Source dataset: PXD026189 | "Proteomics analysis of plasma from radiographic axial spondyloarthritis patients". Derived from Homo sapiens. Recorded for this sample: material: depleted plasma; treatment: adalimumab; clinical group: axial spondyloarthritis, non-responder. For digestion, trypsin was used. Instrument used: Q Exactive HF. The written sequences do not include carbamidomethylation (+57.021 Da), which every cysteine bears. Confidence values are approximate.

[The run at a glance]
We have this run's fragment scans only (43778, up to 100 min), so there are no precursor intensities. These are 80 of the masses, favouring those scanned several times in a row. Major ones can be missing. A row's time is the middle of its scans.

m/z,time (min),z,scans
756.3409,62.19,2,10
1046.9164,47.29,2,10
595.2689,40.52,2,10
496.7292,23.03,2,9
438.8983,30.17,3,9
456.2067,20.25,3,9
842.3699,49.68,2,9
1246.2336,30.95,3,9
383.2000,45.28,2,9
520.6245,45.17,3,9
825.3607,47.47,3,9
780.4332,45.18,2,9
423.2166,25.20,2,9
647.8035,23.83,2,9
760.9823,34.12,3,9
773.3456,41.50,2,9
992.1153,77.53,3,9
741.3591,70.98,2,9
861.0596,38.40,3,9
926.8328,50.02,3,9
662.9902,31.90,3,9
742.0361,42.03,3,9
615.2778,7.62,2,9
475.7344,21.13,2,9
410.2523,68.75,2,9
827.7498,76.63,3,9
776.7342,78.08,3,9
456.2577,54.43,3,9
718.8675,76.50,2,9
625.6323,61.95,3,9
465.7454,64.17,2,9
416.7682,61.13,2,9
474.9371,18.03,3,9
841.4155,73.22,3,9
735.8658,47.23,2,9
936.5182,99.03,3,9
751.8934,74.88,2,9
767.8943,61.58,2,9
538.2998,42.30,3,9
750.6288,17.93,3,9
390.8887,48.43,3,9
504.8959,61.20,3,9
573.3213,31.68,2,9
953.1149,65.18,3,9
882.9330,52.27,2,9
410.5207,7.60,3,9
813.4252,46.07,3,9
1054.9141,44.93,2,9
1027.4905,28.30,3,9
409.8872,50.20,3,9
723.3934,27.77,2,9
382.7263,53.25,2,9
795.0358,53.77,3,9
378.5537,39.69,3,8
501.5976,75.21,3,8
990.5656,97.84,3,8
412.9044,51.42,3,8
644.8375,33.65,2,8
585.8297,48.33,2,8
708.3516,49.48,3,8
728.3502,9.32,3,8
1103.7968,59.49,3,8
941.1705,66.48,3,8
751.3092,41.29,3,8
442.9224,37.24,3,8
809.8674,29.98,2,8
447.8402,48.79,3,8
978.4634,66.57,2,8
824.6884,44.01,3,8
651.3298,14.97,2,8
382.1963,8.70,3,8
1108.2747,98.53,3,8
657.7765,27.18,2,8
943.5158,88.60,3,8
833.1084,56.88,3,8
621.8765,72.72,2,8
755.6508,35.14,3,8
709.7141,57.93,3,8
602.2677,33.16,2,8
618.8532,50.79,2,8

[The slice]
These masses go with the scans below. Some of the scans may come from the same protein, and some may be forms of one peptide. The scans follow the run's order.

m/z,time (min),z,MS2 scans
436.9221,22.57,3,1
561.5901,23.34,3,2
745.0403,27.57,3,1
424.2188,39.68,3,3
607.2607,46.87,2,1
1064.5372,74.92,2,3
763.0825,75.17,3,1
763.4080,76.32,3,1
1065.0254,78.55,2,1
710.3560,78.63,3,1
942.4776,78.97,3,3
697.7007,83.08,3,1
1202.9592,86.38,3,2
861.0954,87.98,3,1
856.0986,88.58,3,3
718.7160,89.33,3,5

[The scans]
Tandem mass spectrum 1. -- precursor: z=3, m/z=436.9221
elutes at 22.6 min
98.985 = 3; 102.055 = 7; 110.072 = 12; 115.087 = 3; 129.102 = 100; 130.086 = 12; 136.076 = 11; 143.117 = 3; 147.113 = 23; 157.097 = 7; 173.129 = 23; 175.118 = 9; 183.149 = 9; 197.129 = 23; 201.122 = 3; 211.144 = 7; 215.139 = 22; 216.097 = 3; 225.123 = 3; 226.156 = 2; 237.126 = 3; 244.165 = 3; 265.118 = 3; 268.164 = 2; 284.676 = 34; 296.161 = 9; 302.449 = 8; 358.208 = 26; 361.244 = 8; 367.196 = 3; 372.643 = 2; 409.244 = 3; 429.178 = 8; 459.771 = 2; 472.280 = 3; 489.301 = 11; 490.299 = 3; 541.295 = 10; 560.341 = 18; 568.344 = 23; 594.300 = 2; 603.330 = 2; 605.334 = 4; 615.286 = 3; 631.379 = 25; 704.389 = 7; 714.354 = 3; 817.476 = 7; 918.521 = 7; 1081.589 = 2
Annotated peaks: 147.113: y1 +K, 704.389: y6, 817.476: y7 +L, 409.244: y7 2+, 918.521: y8 +T, 459.771: y8 2+, 1081.589: y9 +Y, 541.295: y9 2+, 605.334: y10 2+ +K, 129.102: y1-H2O, 130.086: y1-NH3, 211.144: b2-NH3, 136.076: immonium Y
Leading candidate: VKYTLN[Deamidated]KNSLK - toss-up, 50%; alternatively VKYTLNKN[Deamidated]SLK - toss-up, 50%
Protein: Apolipoprotein B-100 (APOB, P04114)

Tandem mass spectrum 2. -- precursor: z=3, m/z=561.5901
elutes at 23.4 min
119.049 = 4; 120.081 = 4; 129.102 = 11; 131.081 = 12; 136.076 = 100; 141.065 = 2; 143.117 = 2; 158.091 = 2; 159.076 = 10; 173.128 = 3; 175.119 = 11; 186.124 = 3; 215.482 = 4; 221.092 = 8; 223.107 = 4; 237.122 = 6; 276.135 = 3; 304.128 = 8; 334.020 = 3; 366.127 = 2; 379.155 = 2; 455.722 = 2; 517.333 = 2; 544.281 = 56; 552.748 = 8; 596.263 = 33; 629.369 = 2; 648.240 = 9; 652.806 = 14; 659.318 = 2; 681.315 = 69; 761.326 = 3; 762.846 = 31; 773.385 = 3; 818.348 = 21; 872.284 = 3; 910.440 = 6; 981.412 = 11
Annotated peaks: 175.119: y1 +R, 544.281: y5, 659.318: y6 +D, 552.748: y9 2+ +CQ[Deamidated]R, 596.263: y10 2+ +S, 652.806: y11 2+ +L, 681.315: y12 2+ +G, 762.846: y13 2+ +Y, 159.076: b2 +GT, 379.155: b4 +YG, 158.091: y1-NH3, 141.065: b2-H2O, 304.128: b3-H2O, 131.081: a2, 221.092: internal YG, 136.076: immonium Y
Leading candidate: GTYGLSCQ[Deamidated]RDPNTGR - near certain, 98%
Protein: Apolipoprotein B-100 (APOB, P04114)

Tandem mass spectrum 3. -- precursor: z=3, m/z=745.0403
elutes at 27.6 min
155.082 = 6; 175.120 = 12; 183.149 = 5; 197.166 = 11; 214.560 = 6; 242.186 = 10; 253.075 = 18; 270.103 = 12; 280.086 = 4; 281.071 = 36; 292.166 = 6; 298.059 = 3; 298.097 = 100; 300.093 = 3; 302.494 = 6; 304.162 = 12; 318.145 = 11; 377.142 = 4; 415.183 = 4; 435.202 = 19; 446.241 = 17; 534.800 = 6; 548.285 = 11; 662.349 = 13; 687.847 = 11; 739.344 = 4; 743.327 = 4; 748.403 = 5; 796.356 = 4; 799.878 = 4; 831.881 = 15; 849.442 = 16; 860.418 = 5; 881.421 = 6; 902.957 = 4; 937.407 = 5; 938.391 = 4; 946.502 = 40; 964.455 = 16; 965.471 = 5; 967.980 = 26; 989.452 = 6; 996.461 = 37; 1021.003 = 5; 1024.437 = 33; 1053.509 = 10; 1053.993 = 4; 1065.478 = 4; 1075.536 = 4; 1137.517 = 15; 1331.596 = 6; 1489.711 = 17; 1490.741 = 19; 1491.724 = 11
Annotated peaks: 175.120: y1 +R, 304.162: y2 +E, 662.349: y5 +TKE, 937.407: y7 +CD, 1024.437: y8 +S, 1137.517: y9 +L, 1331.596: y11 +GH, 796.356: y13 2+ +LM[Oxidation], 831.881: y14 2+ +A, 881.421: y15 2+ +V, 996.461: y17 2+ +TE, 242.186: b2 +KI, 965.471: b17 2+, 799.878: y14-CH4SO 2+, 1021.003: b18-H2O 2+
Leading candidate: KITEVALM[Oxidation]GHLSCDTKEER - near certain, 99%
Protein: Apolipoprotein B-100 (APOB, P04114)
Probable co-eluting peptide: CHPGYKPTTDEPTTVICQK, charge 3, m/z 744.69; its peaks: 298.097: b2, 435.202: y3, 548.285: y4, 743.327: b6, 748.403: y6, 946.502: y8, 1489.711: y13

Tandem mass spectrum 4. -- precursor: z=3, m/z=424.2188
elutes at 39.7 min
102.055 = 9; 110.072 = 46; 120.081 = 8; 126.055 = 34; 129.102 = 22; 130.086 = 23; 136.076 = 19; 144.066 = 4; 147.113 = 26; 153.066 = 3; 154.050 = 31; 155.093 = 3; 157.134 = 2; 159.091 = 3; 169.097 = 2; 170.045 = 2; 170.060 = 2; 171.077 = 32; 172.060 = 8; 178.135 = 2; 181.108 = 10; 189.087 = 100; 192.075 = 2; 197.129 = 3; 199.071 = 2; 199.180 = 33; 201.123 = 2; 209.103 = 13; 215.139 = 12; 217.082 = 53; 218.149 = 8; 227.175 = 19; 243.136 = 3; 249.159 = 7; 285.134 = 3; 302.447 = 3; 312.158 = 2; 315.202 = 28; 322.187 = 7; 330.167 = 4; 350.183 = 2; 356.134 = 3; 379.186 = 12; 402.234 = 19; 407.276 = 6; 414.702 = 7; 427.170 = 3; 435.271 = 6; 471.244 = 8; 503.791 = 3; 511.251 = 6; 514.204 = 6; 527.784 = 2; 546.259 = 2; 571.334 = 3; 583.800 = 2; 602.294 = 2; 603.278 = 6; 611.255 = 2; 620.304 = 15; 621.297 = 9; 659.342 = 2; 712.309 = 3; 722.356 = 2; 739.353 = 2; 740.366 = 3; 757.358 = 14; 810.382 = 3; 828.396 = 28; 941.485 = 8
Annotated peaks: 147.113: y1 +K, 218.149: y2 +A, 315.202: y3 +P, 402.234: y4 +S, 620.304: y5 +W[Dioxidation], 757.358: y6 +H, 379.186: y6 2+, 828.396: y7 +A, 414.702: y7 2+, 941.485: y8 +L, 471.244: y8 2+, 527.784: y9 2+ +I, 217.082: b2 +SE, 330.167: b3 +I, 129.102: y1-H2O, 130.086: y1-NH3, 201.123: y2-NH3, 602.294: y5-H2O, 603.278: y5-NH3, 739.353: y6-H2O, 810.382: y7-H2O, 583.800: y10-NH3 2+, 199.071: b2-H2O, 312.158: b3-H2O, 189.087: a2, 169.097: internal PA, 181.108: internal AH-CO, 199.180: internal IL-CO, 209.103: internal AH, 215.139: internal EI-CO, 227.175: internal IL, 243.136: internal EI, 322.187: internal LAH, 356.134: internal HW[Dioxidation], 427.170: internal AHW[Dioxidation], 435.271: internal ILAH, 514.204: internal AHW[Dioxidation]S, 102.055: immonium E, 110.072: immonium H, 159.091: immonium W
Leading candidate: SEILAHW[Dioxidation]SPAK - very likely, 90%
Protein: Apolipoprotein B-100 (APOB, P04114)

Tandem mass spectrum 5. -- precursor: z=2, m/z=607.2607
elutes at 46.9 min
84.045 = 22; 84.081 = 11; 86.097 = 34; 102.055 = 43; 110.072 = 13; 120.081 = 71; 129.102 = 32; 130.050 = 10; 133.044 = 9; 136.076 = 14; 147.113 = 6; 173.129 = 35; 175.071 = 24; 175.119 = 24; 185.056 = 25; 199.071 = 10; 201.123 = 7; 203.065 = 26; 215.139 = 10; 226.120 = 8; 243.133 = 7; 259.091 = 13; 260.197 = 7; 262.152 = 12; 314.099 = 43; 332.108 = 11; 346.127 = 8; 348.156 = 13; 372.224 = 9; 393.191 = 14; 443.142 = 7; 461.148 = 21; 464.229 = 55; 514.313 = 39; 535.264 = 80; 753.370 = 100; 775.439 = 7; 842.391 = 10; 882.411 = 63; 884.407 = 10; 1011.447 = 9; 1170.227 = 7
Annotated peaks: 175.119: y1 +R, 262.152: y2 +S, 393.191: y3 +M, 464.229: y4 +A, 535.264: y5 +A, 753.370: y7 +FA, 882.411: y8 +E, 1011.447: y9 +E, 203.065: b2 +N[Deamidated]S, 332.108: b3 +E, 461.148: b4 +E, 185.056: b2-H2O, 314.099: b3-H2O, 443.142: b4-H2O, 175.071: a2, 259.091: internal EE, 348.156: internal EFA, 84.045: immonium E-H2O, 102.055: immonium E, 120.081: immonium F
Leading candidate: N[Deamidated]SEEFAAAMSR - near certain, 99%
Protein: Apolipoprotein B-100 (APOB, P04114)

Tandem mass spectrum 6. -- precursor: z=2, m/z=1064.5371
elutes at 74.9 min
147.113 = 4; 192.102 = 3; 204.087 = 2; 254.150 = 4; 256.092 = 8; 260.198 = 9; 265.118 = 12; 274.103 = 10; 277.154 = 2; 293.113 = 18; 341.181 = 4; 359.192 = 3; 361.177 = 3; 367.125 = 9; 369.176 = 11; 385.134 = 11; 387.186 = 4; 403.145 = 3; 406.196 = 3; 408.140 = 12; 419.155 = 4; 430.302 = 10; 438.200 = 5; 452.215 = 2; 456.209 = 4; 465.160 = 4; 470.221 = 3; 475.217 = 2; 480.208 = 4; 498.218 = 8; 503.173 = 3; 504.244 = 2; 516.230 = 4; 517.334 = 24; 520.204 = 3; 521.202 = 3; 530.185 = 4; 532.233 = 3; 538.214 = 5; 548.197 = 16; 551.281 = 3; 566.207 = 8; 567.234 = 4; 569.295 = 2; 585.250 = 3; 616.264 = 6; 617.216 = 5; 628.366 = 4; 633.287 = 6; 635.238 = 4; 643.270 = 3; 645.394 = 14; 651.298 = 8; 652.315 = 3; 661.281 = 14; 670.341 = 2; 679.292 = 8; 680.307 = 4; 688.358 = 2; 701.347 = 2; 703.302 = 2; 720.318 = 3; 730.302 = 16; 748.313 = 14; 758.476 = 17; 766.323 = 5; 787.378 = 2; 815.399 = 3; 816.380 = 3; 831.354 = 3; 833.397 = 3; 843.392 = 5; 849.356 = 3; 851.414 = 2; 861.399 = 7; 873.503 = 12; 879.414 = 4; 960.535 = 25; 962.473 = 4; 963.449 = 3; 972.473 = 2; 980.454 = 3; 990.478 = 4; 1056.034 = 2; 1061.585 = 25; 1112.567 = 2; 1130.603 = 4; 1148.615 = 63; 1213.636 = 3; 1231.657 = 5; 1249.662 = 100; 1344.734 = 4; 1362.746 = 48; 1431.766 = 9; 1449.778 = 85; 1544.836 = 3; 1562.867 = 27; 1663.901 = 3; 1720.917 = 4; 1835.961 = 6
Annotated peaks: 147.113: y1 +K, 260.198: y2 +I, 430.302: y4 +GI, 517.334: y5 +S, 645.394: y6 +Q, 758.476: y7 +L, 873.503: y8 +D, 960.535: y9 +S, 1061.585: y10 +T, 1148.615: y11 +S, 1249.662: y12 +T, 1362.746: y13 +L, 1449.778: y14 +S, 1562.867: y15 +L, 1663.901: y16 +T, 1720.917: y17 +G, 1835.961: y18 +D, 293.113: b2 +YE, 408.140: b3 +D, 465.160: b4 +G, 566.207: b5 +T, 679.292: b6 +L, 766.323: b7 +S, 879.414: b8 +L, 980.454: b9 +T, 628.366: y6-NH3, 1130.603: y11-H2O, 1231.657: y12-H2O, 1344.734: y13-H2O, 1431.766: y14-H2O, 1544.836: y15-H2O, 548.197: b5-H2O, 661.281: b6-H2O, 748.313: b7-H2O, 861.399: b8-H2O, 265.118: a2, 538.214: a5, 651.298: a6, 851.414: a8, 256.092: internal DGT-H2O, 274.103: internal DGT, 359.192: internal GTLS, 387.186: internal DGTL, 403.145: internal EDGT
Leading candidate: YEDGTLSLTSTSDLQSGIIK - near certain, 99%
Protein: Apolipoprotein B-100 (APOB, P04114)

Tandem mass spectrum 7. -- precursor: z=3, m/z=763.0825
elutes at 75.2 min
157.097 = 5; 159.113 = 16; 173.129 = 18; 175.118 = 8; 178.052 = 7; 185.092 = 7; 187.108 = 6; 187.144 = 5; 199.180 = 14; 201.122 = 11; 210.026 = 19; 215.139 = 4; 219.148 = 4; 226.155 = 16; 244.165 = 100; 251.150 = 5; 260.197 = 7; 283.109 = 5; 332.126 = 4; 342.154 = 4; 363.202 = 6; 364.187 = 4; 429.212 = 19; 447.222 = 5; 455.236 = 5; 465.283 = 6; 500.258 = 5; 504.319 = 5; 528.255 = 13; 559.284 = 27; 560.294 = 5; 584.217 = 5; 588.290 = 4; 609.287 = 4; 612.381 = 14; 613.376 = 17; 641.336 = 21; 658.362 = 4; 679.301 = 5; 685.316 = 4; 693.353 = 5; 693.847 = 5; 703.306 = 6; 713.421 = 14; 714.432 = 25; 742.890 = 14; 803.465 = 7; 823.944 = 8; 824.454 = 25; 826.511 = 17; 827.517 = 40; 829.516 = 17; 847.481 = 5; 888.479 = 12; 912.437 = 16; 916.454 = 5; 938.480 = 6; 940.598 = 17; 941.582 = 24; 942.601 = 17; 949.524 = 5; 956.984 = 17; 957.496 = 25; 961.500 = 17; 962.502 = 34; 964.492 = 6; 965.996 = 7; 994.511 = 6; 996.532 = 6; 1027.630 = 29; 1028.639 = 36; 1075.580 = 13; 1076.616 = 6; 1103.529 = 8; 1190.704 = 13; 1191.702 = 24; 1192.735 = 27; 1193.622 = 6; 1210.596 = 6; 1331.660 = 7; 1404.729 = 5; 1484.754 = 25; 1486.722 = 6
Annotated peaks: 244.165: y2 +PK, 803.465: y7, 823.944: y14 2+, 187.108: b2 +SV, 528.255: b5 +GFH, 641.336: b6 +L, 693.353: b12 2+, 1484.754: b13 +V, 742.890: b13 2+, 965.996: b17 2+, 226.155: y2-H2O, 964.492: b9-NH3, 956.984: b17-H2O 2+, 957.496: b17-NH3 2+, 159.113: a2, 500.258: a5, 342.154: internal GFH, 447.222: internal PTFT, 455.236: internal GFHL
Leading candidate: SVGFHLPSREFQVPTFTIPK - very likely, 90%
Protein: Apolipoprotein B-100 (APOB, P04114)

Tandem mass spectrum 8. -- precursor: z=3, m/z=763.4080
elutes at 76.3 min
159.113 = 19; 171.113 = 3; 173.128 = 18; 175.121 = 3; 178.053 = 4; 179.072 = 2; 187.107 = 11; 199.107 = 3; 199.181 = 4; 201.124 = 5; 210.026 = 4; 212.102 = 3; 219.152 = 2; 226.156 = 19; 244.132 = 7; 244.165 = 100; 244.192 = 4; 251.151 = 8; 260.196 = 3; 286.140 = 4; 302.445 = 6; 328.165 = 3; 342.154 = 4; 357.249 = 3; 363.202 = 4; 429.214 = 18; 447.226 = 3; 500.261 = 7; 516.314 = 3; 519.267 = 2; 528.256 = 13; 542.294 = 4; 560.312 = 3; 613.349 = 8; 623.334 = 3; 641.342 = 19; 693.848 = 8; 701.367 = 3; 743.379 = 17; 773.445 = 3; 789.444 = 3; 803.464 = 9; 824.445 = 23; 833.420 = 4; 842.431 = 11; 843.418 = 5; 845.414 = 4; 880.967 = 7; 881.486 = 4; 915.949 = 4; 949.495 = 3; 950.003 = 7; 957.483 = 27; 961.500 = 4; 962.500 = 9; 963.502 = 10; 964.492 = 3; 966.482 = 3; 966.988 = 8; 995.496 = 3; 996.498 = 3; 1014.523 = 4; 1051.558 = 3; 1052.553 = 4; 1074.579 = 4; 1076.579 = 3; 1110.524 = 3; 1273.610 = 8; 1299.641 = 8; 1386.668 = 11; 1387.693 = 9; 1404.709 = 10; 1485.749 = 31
Relative to scan 7, the neutral mass is about 0.98 Da heavier. Recurring here: that scan's b2, b5, b6, y2 and y7. Shifted by that mass, divided by the ion's charge: that scan's b12 2+ to 693.848, b13 to 1485.749, b13 2+ to 743.379, b17 2+ to 966.482, y14 2+ to 824.445.
Annotated peaks: 244.165: y2 +PK, 357.249: y3 +I, 803.464: y7, 824.445: y14 2+, 880.967: y15 2+ +L, 949.495: y16 2+ +H, 1051.558: y18 2+ +GF, 187.107: b2 +SV, 244.132: b3 +G, 528.256: b5 +FH, 641.342: b6 +L, 1386.668: b12, 693.848: b12 2+, 1485.749: b13 +V, 743.379: b13 2+, 842.431: b15 2+ +PT, 915.949: b16 2+ +F, 966.482: b17 2+ +T, 226.156: y2-H2O, 623.334: b6-H2O, 963.502: b9-H2O, 964.492: b9-NH3, 833.420: b15-H2O 2+, 957.483: b17-H2O 2+, 1014.523: b18-NH3 2+, 159.113: a2, 500.261: a5, 613.349: a6, 171.113: internal PT-CO, 199.107: internal PT, 251.151: internal HL, 342.154: internal GFH, 447.226: internal PTFT, 950.003: y16 2+ 13C
Leading candidate: SVGFHLPSREFQ[Deamidated]VPTFTIPK - very likely, 95%
Protein: Apolipoprotein B-100 (APOB, P04114)

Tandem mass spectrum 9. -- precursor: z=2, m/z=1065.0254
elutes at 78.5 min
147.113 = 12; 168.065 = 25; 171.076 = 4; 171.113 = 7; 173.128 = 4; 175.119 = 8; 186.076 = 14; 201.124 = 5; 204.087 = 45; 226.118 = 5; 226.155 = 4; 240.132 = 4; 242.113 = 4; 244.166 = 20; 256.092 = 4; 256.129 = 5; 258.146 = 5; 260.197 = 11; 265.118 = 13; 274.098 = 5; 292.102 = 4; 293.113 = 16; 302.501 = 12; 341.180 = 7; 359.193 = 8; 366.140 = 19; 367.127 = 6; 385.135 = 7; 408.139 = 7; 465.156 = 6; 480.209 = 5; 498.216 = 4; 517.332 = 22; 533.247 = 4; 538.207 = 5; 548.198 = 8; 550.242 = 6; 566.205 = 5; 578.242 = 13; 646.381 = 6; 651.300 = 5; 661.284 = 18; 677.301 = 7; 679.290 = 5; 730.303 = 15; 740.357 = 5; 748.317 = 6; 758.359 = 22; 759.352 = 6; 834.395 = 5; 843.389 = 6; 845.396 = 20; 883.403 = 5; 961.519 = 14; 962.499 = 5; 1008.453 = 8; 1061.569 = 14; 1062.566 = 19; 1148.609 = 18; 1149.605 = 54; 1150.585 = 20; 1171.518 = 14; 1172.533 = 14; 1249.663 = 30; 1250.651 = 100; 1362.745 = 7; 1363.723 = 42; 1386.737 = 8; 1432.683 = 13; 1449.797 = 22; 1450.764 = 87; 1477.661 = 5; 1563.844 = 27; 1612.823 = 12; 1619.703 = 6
Compared with scan 6, this peptide measures about 0.98 Da heavier. The peaks in common include scan 6's b2, b3, b4, b5, b6, y1, y2 and y5. Shifted by that mass: scan 6's y6 to 646.381, y9 to 961.519, y10 to 1062.566, y11 to 1149.605, y12 to 1250.651.
Annotated peaks: 147.113: y1 +K, 260.197: y2 +I, 517.332: y5 +SGI, 646.381: y6 +Q[Deamidated], 961.519: y9 +SDL, 1062.566: y10 +T, 1149.605: y11 +S, 1250.651: y12 +T, 1363.723: y13 +L, 1450.764: y14 +S, 1563.844: y15 +L, 293.113: b2 +YE, 408.139: b3 +D, 465.156: b4 +G, 566.205: b5 +T, 679.290: b6 +L, 548.198: b5-H2O, 661.284: b6-H2O, 748.317: b7-H2O, 265.118: a2, 651.300: a6, 171.113: internal GI, 173.128: internal LS-CO, 201.124: internal LS, 240.132: internal SGI-H2O, 258.146: internal SGI, 359.193: internal GTLS
Leading candidate: YEDGTLSLTSTSDLQ[Deamidated]SGIIK - near certain, 99%
Protein: Apolipoprotein B-100 (APOB, P04114)

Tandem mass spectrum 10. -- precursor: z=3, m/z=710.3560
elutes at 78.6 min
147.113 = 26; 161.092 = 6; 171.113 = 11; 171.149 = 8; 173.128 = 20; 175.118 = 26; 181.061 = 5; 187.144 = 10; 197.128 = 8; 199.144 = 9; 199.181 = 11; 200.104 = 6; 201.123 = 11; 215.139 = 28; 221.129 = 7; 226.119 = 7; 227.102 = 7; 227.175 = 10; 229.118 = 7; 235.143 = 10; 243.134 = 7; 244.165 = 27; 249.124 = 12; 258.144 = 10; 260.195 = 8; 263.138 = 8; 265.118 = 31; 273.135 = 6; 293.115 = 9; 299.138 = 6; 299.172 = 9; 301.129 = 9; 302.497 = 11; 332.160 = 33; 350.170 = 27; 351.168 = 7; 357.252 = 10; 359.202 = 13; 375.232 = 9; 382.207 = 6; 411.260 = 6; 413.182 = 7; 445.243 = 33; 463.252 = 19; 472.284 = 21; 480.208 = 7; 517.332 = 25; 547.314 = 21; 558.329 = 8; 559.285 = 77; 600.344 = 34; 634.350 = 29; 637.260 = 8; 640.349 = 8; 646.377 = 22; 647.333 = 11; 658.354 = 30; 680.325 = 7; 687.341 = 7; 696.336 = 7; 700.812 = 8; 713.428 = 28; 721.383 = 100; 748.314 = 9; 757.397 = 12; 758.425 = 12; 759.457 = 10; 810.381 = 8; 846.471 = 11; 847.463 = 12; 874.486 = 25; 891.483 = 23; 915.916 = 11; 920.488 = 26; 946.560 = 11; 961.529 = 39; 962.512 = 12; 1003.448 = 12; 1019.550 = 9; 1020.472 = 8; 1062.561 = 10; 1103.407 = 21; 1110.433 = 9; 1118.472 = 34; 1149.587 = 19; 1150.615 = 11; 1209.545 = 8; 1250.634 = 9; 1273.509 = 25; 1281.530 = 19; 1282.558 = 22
The same neutral mass as scan 9, in a different charge state and at about the same time. Shared peaks include scan 9's y1, y2, y5, y6, y9, y10, y11 and y12.
Annotated peaks: 147.113: y1 +K, 260.195: y2 +I, 187.144: y3 2+ +I, 517.332: y5 +SG, 646.377: y6 +Q[Deamidated], 759.457: y7 +L, 874.486: y8 +D, 961.529: y9 +S, 1062.561: y10 +T, 1149.587: y11 +S, 1250.634: y12 +T, 293.115: b2 +YE, 748.314: b7-H2O, 265.118: a2
Leading candidate: YEDGTLSLTSTSDLQ[Deamidated]SGIIK - near certain, 99%
Protein: Apolipoprotein B-100 (APOB, P04114)

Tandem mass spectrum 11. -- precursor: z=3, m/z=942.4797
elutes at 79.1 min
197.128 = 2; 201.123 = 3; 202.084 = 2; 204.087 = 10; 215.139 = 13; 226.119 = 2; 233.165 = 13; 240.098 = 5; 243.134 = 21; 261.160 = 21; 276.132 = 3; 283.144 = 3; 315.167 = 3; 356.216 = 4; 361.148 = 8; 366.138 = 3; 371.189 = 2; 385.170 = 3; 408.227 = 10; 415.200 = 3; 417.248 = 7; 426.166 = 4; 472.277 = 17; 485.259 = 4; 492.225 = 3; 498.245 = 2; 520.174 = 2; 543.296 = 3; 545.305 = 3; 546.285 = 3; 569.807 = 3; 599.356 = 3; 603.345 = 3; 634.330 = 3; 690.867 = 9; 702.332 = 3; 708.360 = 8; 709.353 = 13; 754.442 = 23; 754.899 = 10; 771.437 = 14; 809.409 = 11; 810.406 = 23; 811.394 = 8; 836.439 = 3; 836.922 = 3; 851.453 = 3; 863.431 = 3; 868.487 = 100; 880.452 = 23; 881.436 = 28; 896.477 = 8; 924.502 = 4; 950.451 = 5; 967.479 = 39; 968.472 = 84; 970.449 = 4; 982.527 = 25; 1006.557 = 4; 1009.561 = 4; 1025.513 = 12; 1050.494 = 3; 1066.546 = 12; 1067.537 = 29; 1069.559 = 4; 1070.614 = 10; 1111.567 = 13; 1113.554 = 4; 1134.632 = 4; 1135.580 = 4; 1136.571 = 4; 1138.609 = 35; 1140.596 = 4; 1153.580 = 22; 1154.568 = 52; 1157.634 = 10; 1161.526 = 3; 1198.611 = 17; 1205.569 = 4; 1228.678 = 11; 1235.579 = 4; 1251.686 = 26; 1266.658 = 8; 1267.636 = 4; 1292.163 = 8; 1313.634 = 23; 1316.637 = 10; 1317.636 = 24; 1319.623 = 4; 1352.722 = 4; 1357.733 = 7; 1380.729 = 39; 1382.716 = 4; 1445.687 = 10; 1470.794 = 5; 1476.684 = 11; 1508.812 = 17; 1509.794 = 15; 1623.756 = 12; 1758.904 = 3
Annotated peaks: 417.248: y3 +LQ[Deamidated]R, 546.285: y4 +E, 709.353: y5 +Y, 810.406: y6 +T, 881.436: y7 +A, 968.472: y8 +S, 1067.537: y9 +V, 1154.568: y10 +S, 1317.636: y11 +Y, 1445.687: y12 +Q, 1292.163: y22 2+, 243.134: b2 +LE, 356.216: b3 +L, 485.259: b4 +E, 754.442: b6 +LR, 1009.561: b9 +PTG, 1138.609: b10 +E, 569.807: b10 2+, 1251.686: b11 +I, 1380.729: b12 +E, 690.867: b12 2+, 1508.812: b13 +Q, 754.899: b13 2+, 836.439: b14 2+ +Y, 1758.904: b15 +S, 1140.596: b20 2+, 863.431: y7-H2O, 950.451: y8-H2O, 1050.494: y9-NH3, 1136.571: y10-H2O, 215.139: a2, 371.189: internal IEQ, 385.170: internal PTGE
Leading candidate: LELELRPTGEIEQYSVSATYELQ[Deamidated]R - very likely, 95%
Protein: Apolipoprotein B-100 (APOB, P04114)

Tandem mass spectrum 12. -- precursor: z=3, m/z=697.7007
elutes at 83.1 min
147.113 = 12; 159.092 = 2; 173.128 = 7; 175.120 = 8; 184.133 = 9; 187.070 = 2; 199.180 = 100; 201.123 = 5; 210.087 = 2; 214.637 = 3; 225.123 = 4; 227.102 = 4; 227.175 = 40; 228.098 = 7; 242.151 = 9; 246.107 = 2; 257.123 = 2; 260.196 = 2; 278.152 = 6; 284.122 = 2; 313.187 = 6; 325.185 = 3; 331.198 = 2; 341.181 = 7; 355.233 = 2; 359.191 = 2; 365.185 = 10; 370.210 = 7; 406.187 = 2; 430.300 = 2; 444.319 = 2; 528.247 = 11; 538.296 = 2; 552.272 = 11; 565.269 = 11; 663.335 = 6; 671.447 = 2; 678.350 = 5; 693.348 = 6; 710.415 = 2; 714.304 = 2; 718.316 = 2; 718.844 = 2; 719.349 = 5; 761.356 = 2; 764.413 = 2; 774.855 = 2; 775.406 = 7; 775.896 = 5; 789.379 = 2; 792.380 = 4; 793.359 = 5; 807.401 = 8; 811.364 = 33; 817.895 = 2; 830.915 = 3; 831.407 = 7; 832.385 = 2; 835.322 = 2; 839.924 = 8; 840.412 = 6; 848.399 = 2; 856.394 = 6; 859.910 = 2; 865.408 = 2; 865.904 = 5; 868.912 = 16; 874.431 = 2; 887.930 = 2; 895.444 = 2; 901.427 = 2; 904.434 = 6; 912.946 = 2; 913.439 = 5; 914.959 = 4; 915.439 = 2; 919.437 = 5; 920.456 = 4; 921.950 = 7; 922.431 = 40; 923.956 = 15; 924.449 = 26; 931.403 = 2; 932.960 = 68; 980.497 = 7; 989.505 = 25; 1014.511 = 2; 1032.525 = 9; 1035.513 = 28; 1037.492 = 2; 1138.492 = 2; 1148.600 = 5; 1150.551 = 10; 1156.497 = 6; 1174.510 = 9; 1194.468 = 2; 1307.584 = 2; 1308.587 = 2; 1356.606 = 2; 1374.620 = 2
Annotated peaks: 147.113: y1 +K, 430.300: y4 +LLG, 671.447: y6 +LQ, 775.406: y14 2+, 839.924: y15 2+ +E, 932.960: y17 2+ +GE, 989.505: y18 2+ +L, 227.175: b2 +IL, 831.407: b15 2+, 887.930: b16 2+ +L, 807.401: y7-NH3, 830.915: y15-H2O 2+, 895.444: y16-H2O 2+, 923.956: y17-H2O 2+, 924.449: y17-NH3 2+, 980.497: y18-H2O 2+, 199.180: a2, 173.128: internal SL-CO, 187.070: internal GE, 201.123: internal SL, 242.151: internal LQ, 355.233: internal LQL
Leading candidate: ILGEELGFASLHDLQLLGK with a potassium ion in place of a proton (+37.956 Da); the site is not settled - long shot, 30%
Protein: Apolipoprotein B-100 (APOB, P04114), if the peptide is right

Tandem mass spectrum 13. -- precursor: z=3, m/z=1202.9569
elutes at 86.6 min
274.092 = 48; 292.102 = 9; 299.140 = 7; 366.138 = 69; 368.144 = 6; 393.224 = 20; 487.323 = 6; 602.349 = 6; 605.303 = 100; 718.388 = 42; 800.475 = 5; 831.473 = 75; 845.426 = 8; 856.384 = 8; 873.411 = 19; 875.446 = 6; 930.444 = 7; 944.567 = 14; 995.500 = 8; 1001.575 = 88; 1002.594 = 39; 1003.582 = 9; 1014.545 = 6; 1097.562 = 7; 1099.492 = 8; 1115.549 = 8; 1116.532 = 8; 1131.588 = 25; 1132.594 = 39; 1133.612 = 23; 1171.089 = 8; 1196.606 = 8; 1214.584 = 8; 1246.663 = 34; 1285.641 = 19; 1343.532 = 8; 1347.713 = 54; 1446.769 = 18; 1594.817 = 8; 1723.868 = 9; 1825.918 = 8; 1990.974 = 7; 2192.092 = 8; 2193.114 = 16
Annotated peaks: 393.224: y3 +FAR, 605.303: y5 +PD, 718.388: y6 +I, 831.473: y7 +I, 944.567: y8 +I, 1001.575: y9 +G, 1246.663: y11 +NM, 1347.713: y12 +T, 1446.769: y13 +V, 1116.532: b10, 856.384: b8-H2O, 1099.492: b10-NH3, 1196.606: p-H2O 3+
Leading candidate: LEVAN[Deamidated]M[Oxidation]QAELVAKPSVSVEFVTNMGIIIPDFAR isolated at M+1 - likely, 80%
Protein: Apolipoprotein B-100 (APOB, P04114), if the peptide is right

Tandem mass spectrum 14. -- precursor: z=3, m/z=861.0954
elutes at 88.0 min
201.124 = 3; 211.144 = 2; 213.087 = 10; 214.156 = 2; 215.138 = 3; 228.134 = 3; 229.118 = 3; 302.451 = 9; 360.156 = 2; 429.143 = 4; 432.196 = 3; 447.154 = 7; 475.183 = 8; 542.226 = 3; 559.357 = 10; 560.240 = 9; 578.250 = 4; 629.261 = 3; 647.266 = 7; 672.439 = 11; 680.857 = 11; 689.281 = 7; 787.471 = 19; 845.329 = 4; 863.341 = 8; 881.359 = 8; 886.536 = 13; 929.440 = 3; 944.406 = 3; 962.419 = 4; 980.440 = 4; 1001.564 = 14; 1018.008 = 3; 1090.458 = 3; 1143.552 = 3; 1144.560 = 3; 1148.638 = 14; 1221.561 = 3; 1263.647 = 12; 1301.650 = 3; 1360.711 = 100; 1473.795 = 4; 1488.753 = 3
Annotated peaks: 559.357: y5, 672.439: y6 +L, 787.471: y7 +D, 886.536: y8 +V, 1001.564: y9 +D, 1148.638: y10 +F, 1263.647: y11 +D, 1360.711: y12 +P, 680.857: y12 2+, 1473.795: y13 +I, 578.250: b5, 881.359: b8 +SSE, 980.440: b9 +V, 1221.561: b11 +QI, 447.154: b4-H2O, 560.240: b5-H2O, 647.266: b6-H2O, 863.341: b8-H2O, 962.419: b9-H2O, 1090.458: b10-H2O, 201.124: internal LS, 211.144: internal IP, 213.087: internal PD, 215.138: internal TL, 228.134: internal VQ, 229.118: internal EV, 360.156: internal PDF, 475.183: internal PDFD, 689.281: internal PDFDVD
Leading candidate: Q[Deamidated]SM[Oxidation]TLSSEVQIPDFDVDLGTILR - near certain, 98%
Protein: Apolipoprotein B-100 (APOB, P04114)

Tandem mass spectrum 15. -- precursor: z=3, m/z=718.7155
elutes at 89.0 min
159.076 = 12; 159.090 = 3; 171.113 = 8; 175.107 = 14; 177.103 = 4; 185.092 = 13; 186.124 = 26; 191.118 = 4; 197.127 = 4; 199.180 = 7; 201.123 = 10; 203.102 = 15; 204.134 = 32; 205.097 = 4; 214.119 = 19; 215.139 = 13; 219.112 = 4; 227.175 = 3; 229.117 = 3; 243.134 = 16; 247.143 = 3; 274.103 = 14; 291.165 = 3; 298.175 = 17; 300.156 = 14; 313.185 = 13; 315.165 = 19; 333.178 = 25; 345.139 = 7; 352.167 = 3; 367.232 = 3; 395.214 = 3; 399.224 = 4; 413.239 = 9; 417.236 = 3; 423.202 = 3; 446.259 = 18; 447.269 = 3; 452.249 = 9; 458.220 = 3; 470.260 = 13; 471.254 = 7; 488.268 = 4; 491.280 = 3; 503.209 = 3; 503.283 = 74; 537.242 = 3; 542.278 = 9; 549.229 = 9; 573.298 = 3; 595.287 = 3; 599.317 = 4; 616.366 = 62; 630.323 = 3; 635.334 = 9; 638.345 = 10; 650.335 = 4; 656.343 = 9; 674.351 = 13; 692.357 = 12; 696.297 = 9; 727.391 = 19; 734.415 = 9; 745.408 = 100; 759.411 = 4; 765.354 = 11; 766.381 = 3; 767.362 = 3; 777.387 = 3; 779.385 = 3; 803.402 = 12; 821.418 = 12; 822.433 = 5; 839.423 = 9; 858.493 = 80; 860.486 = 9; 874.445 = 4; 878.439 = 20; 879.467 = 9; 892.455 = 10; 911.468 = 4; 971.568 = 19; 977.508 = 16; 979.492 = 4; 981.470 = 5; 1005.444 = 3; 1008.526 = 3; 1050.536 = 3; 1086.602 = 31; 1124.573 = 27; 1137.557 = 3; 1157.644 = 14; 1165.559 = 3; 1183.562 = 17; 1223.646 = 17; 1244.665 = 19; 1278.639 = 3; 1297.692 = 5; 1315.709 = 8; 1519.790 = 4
Annotated peaks: 204.134: y2 +GK, 333.178: y3 +E, 446.259: y4 +L, 503.283: y5 +G, 616.366: y6 +I, 745.408: y7 +E, 858.493: y8 +I, 971.568: y9 +L, 1086.602: y10 +D, 1157.644: y11 +A, 1244.665: y12 +S, 1315.709: y13 +A, 1519.790: y15 +GF, 203.102: b2 +TT, 417.236: b4 +LT, 488.268: b5 +A, 635.334: b6 +F, 692.357: b7 +G, 839.423: b8 +F, 1183.562: b12, 186.124: y2-H2O, 315.165: y3-H2O, 727.391: y7-H2O, 1297.692: y13-H2O, 911.468: y18-NH3 2+, 185.092: b2-H2O, 298.175: b3-H2O, 399.224: b4-H2O, 470.260: b5-H2O, 674.351: b7-H2O, 821.418: b8-H2O, 892.455: b9-H2O, 979.492: b10-H2O, 1050.536: b11-H2O, 1165.559: b12-H2O, 1278.639: b13-H2O, 175.107: a2, 159.076: internal AS, 171.113: internal IG, 177.103: internal FG-CO, 191.118: internal AF-CO, 197.127: internal TL-H2O, 199.180: internal LI-CO, 201.123: internal DL-CO, 205.097: internal FG, 215.139: internal TL, 219.112: internal AF, 227.175: internal LI, 229.117: internal DL, 243.134: internal IE, 274.103: internal SAD, 300.156: internal ADL, 345.139: internal ASAD, 352.167: internal FGF, 413.239: internal ADLI, 423.202: internal AFGF
Leading candidate: TTLTAFGFASADLIEIGLEGK - near certain, 99%
Protein: Apolipoprotein B-100 (APOB, P04114)

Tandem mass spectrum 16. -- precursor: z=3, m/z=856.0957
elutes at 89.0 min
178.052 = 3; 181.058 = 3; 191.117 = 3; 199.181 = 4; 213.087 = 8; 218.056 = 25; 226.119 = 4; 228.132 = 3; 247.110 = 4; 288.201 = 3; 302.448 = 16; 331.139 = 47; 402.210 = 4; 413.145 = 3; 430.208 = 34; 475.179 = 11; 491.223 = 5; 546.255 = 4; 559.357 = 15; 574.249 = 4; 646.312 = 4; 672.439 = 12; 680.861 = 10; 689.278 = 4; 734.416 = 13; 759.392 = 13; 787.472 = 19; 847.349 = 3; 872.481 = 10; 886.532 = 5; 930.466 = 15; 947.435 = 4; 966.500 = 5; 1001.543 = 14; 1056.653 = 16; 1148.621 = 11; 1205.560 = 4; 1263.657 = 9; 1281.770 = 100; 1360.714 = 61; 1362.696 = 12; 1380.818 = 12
Annotated peaks: 288.201: y2 +LR, 559.357: y5 +GTI, 672.439: y6 +L, 787.472: y7 +D, 886.532: y8 +V, 1001.543: y9 +D, 1148.621: y10 +F, 1263.657: y11 +D, 1360.714: y12 +P, 680.861: y12 2+, 1205.560: b11, 847.349: b8-NH3, 475.179: internal PDFD, 574.249: internal PDFDV, 689.278: internal PDFDVD
Leading candidate: QSMTLSSEVQ[Deamidated]IPDFDVDLGTILR isolated at M+1 - toss-up, 55%; alternatively Q[Deamidated]SMTLSSEVQIPDFDVDLGTILR isolated at M+1 - long shot, 35%
Protein: Apolipoprotein B-100 (APOB, P04114)

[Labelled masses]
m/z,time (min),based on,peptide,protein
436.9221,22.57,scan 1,VKYTLN[Deamidated]KNSLK (site uncertain),APOB
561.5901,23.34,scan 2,GTYGLSCQ[Deamidated]RDPNTGR,APOB
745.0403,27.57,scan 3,KITEVALM[Oxidation]GHLSCDTKEER,APOB
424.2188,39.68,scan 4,SEILAHW[Dioxidation]SPAK,APOB
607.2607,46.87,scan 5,N[Deamidated]SEEFAAAMSR,APOB
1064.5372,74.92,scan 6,YEDGTLSLTSTSDLQSGIIK,APOB
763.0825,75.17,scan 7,SVGFHLPSREFQVPTFTIPK,APOB
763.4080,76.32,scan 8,SVGFHLPSREFQ[Deamidated]VPTFTIPK,APOB
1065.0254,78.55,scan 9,YEDGTLSLTSTSDLQ[Deamidated]SGIIK,APOB
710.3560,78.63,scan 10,YEDGTLSLTSTSDLQ[Deamidated]SGIIK,APOB
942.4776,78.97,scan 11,LELELRPTGEIEQYSVSATYELQ[Deamidated]R,APOB
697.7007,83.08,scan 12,ILGEELGFASLHDLQLLGK + a potassium ion in place of a proton (+37.956 Da) (site open) (only a guess),"APOB, if the peptide is right"
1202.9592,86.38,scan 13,LEVAN[Deamidated]M[Oxidation]QAELVAKPSVSVEFVTNMGIIIPDFAR isolated at M+1 (uncertain),"APOB, if the peptide is right"
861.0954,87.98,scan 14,Q[Deamidated]SM[Oxidation]TLSSEVQIPDFDVDLGTILR,APOB
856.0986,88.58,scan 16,QSMTLSSEVQ[Deamidated]IPDFDVDLGTILR isolated at M+1 (uncertain),APOB
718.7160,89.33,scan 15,TTLTAFGFASADLIEIGLEGK,APOB

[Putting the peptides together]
- Scans 1, 2, 3, 4, 5, 6, 7, 8, 9, 10, 11, 14, 15 and 16: 10 peptides of Apolipoprotein B-100 (APOB, P04114). These scans cover residues 118-128, 675-695, 1001-1024, 1056-1078, 1100-1118, 1135-1145, 1285-1295, 1325-1344, 1499-1513 and 1537-1556 of its 4563 residues. Scans 12 and 13 may belong here too.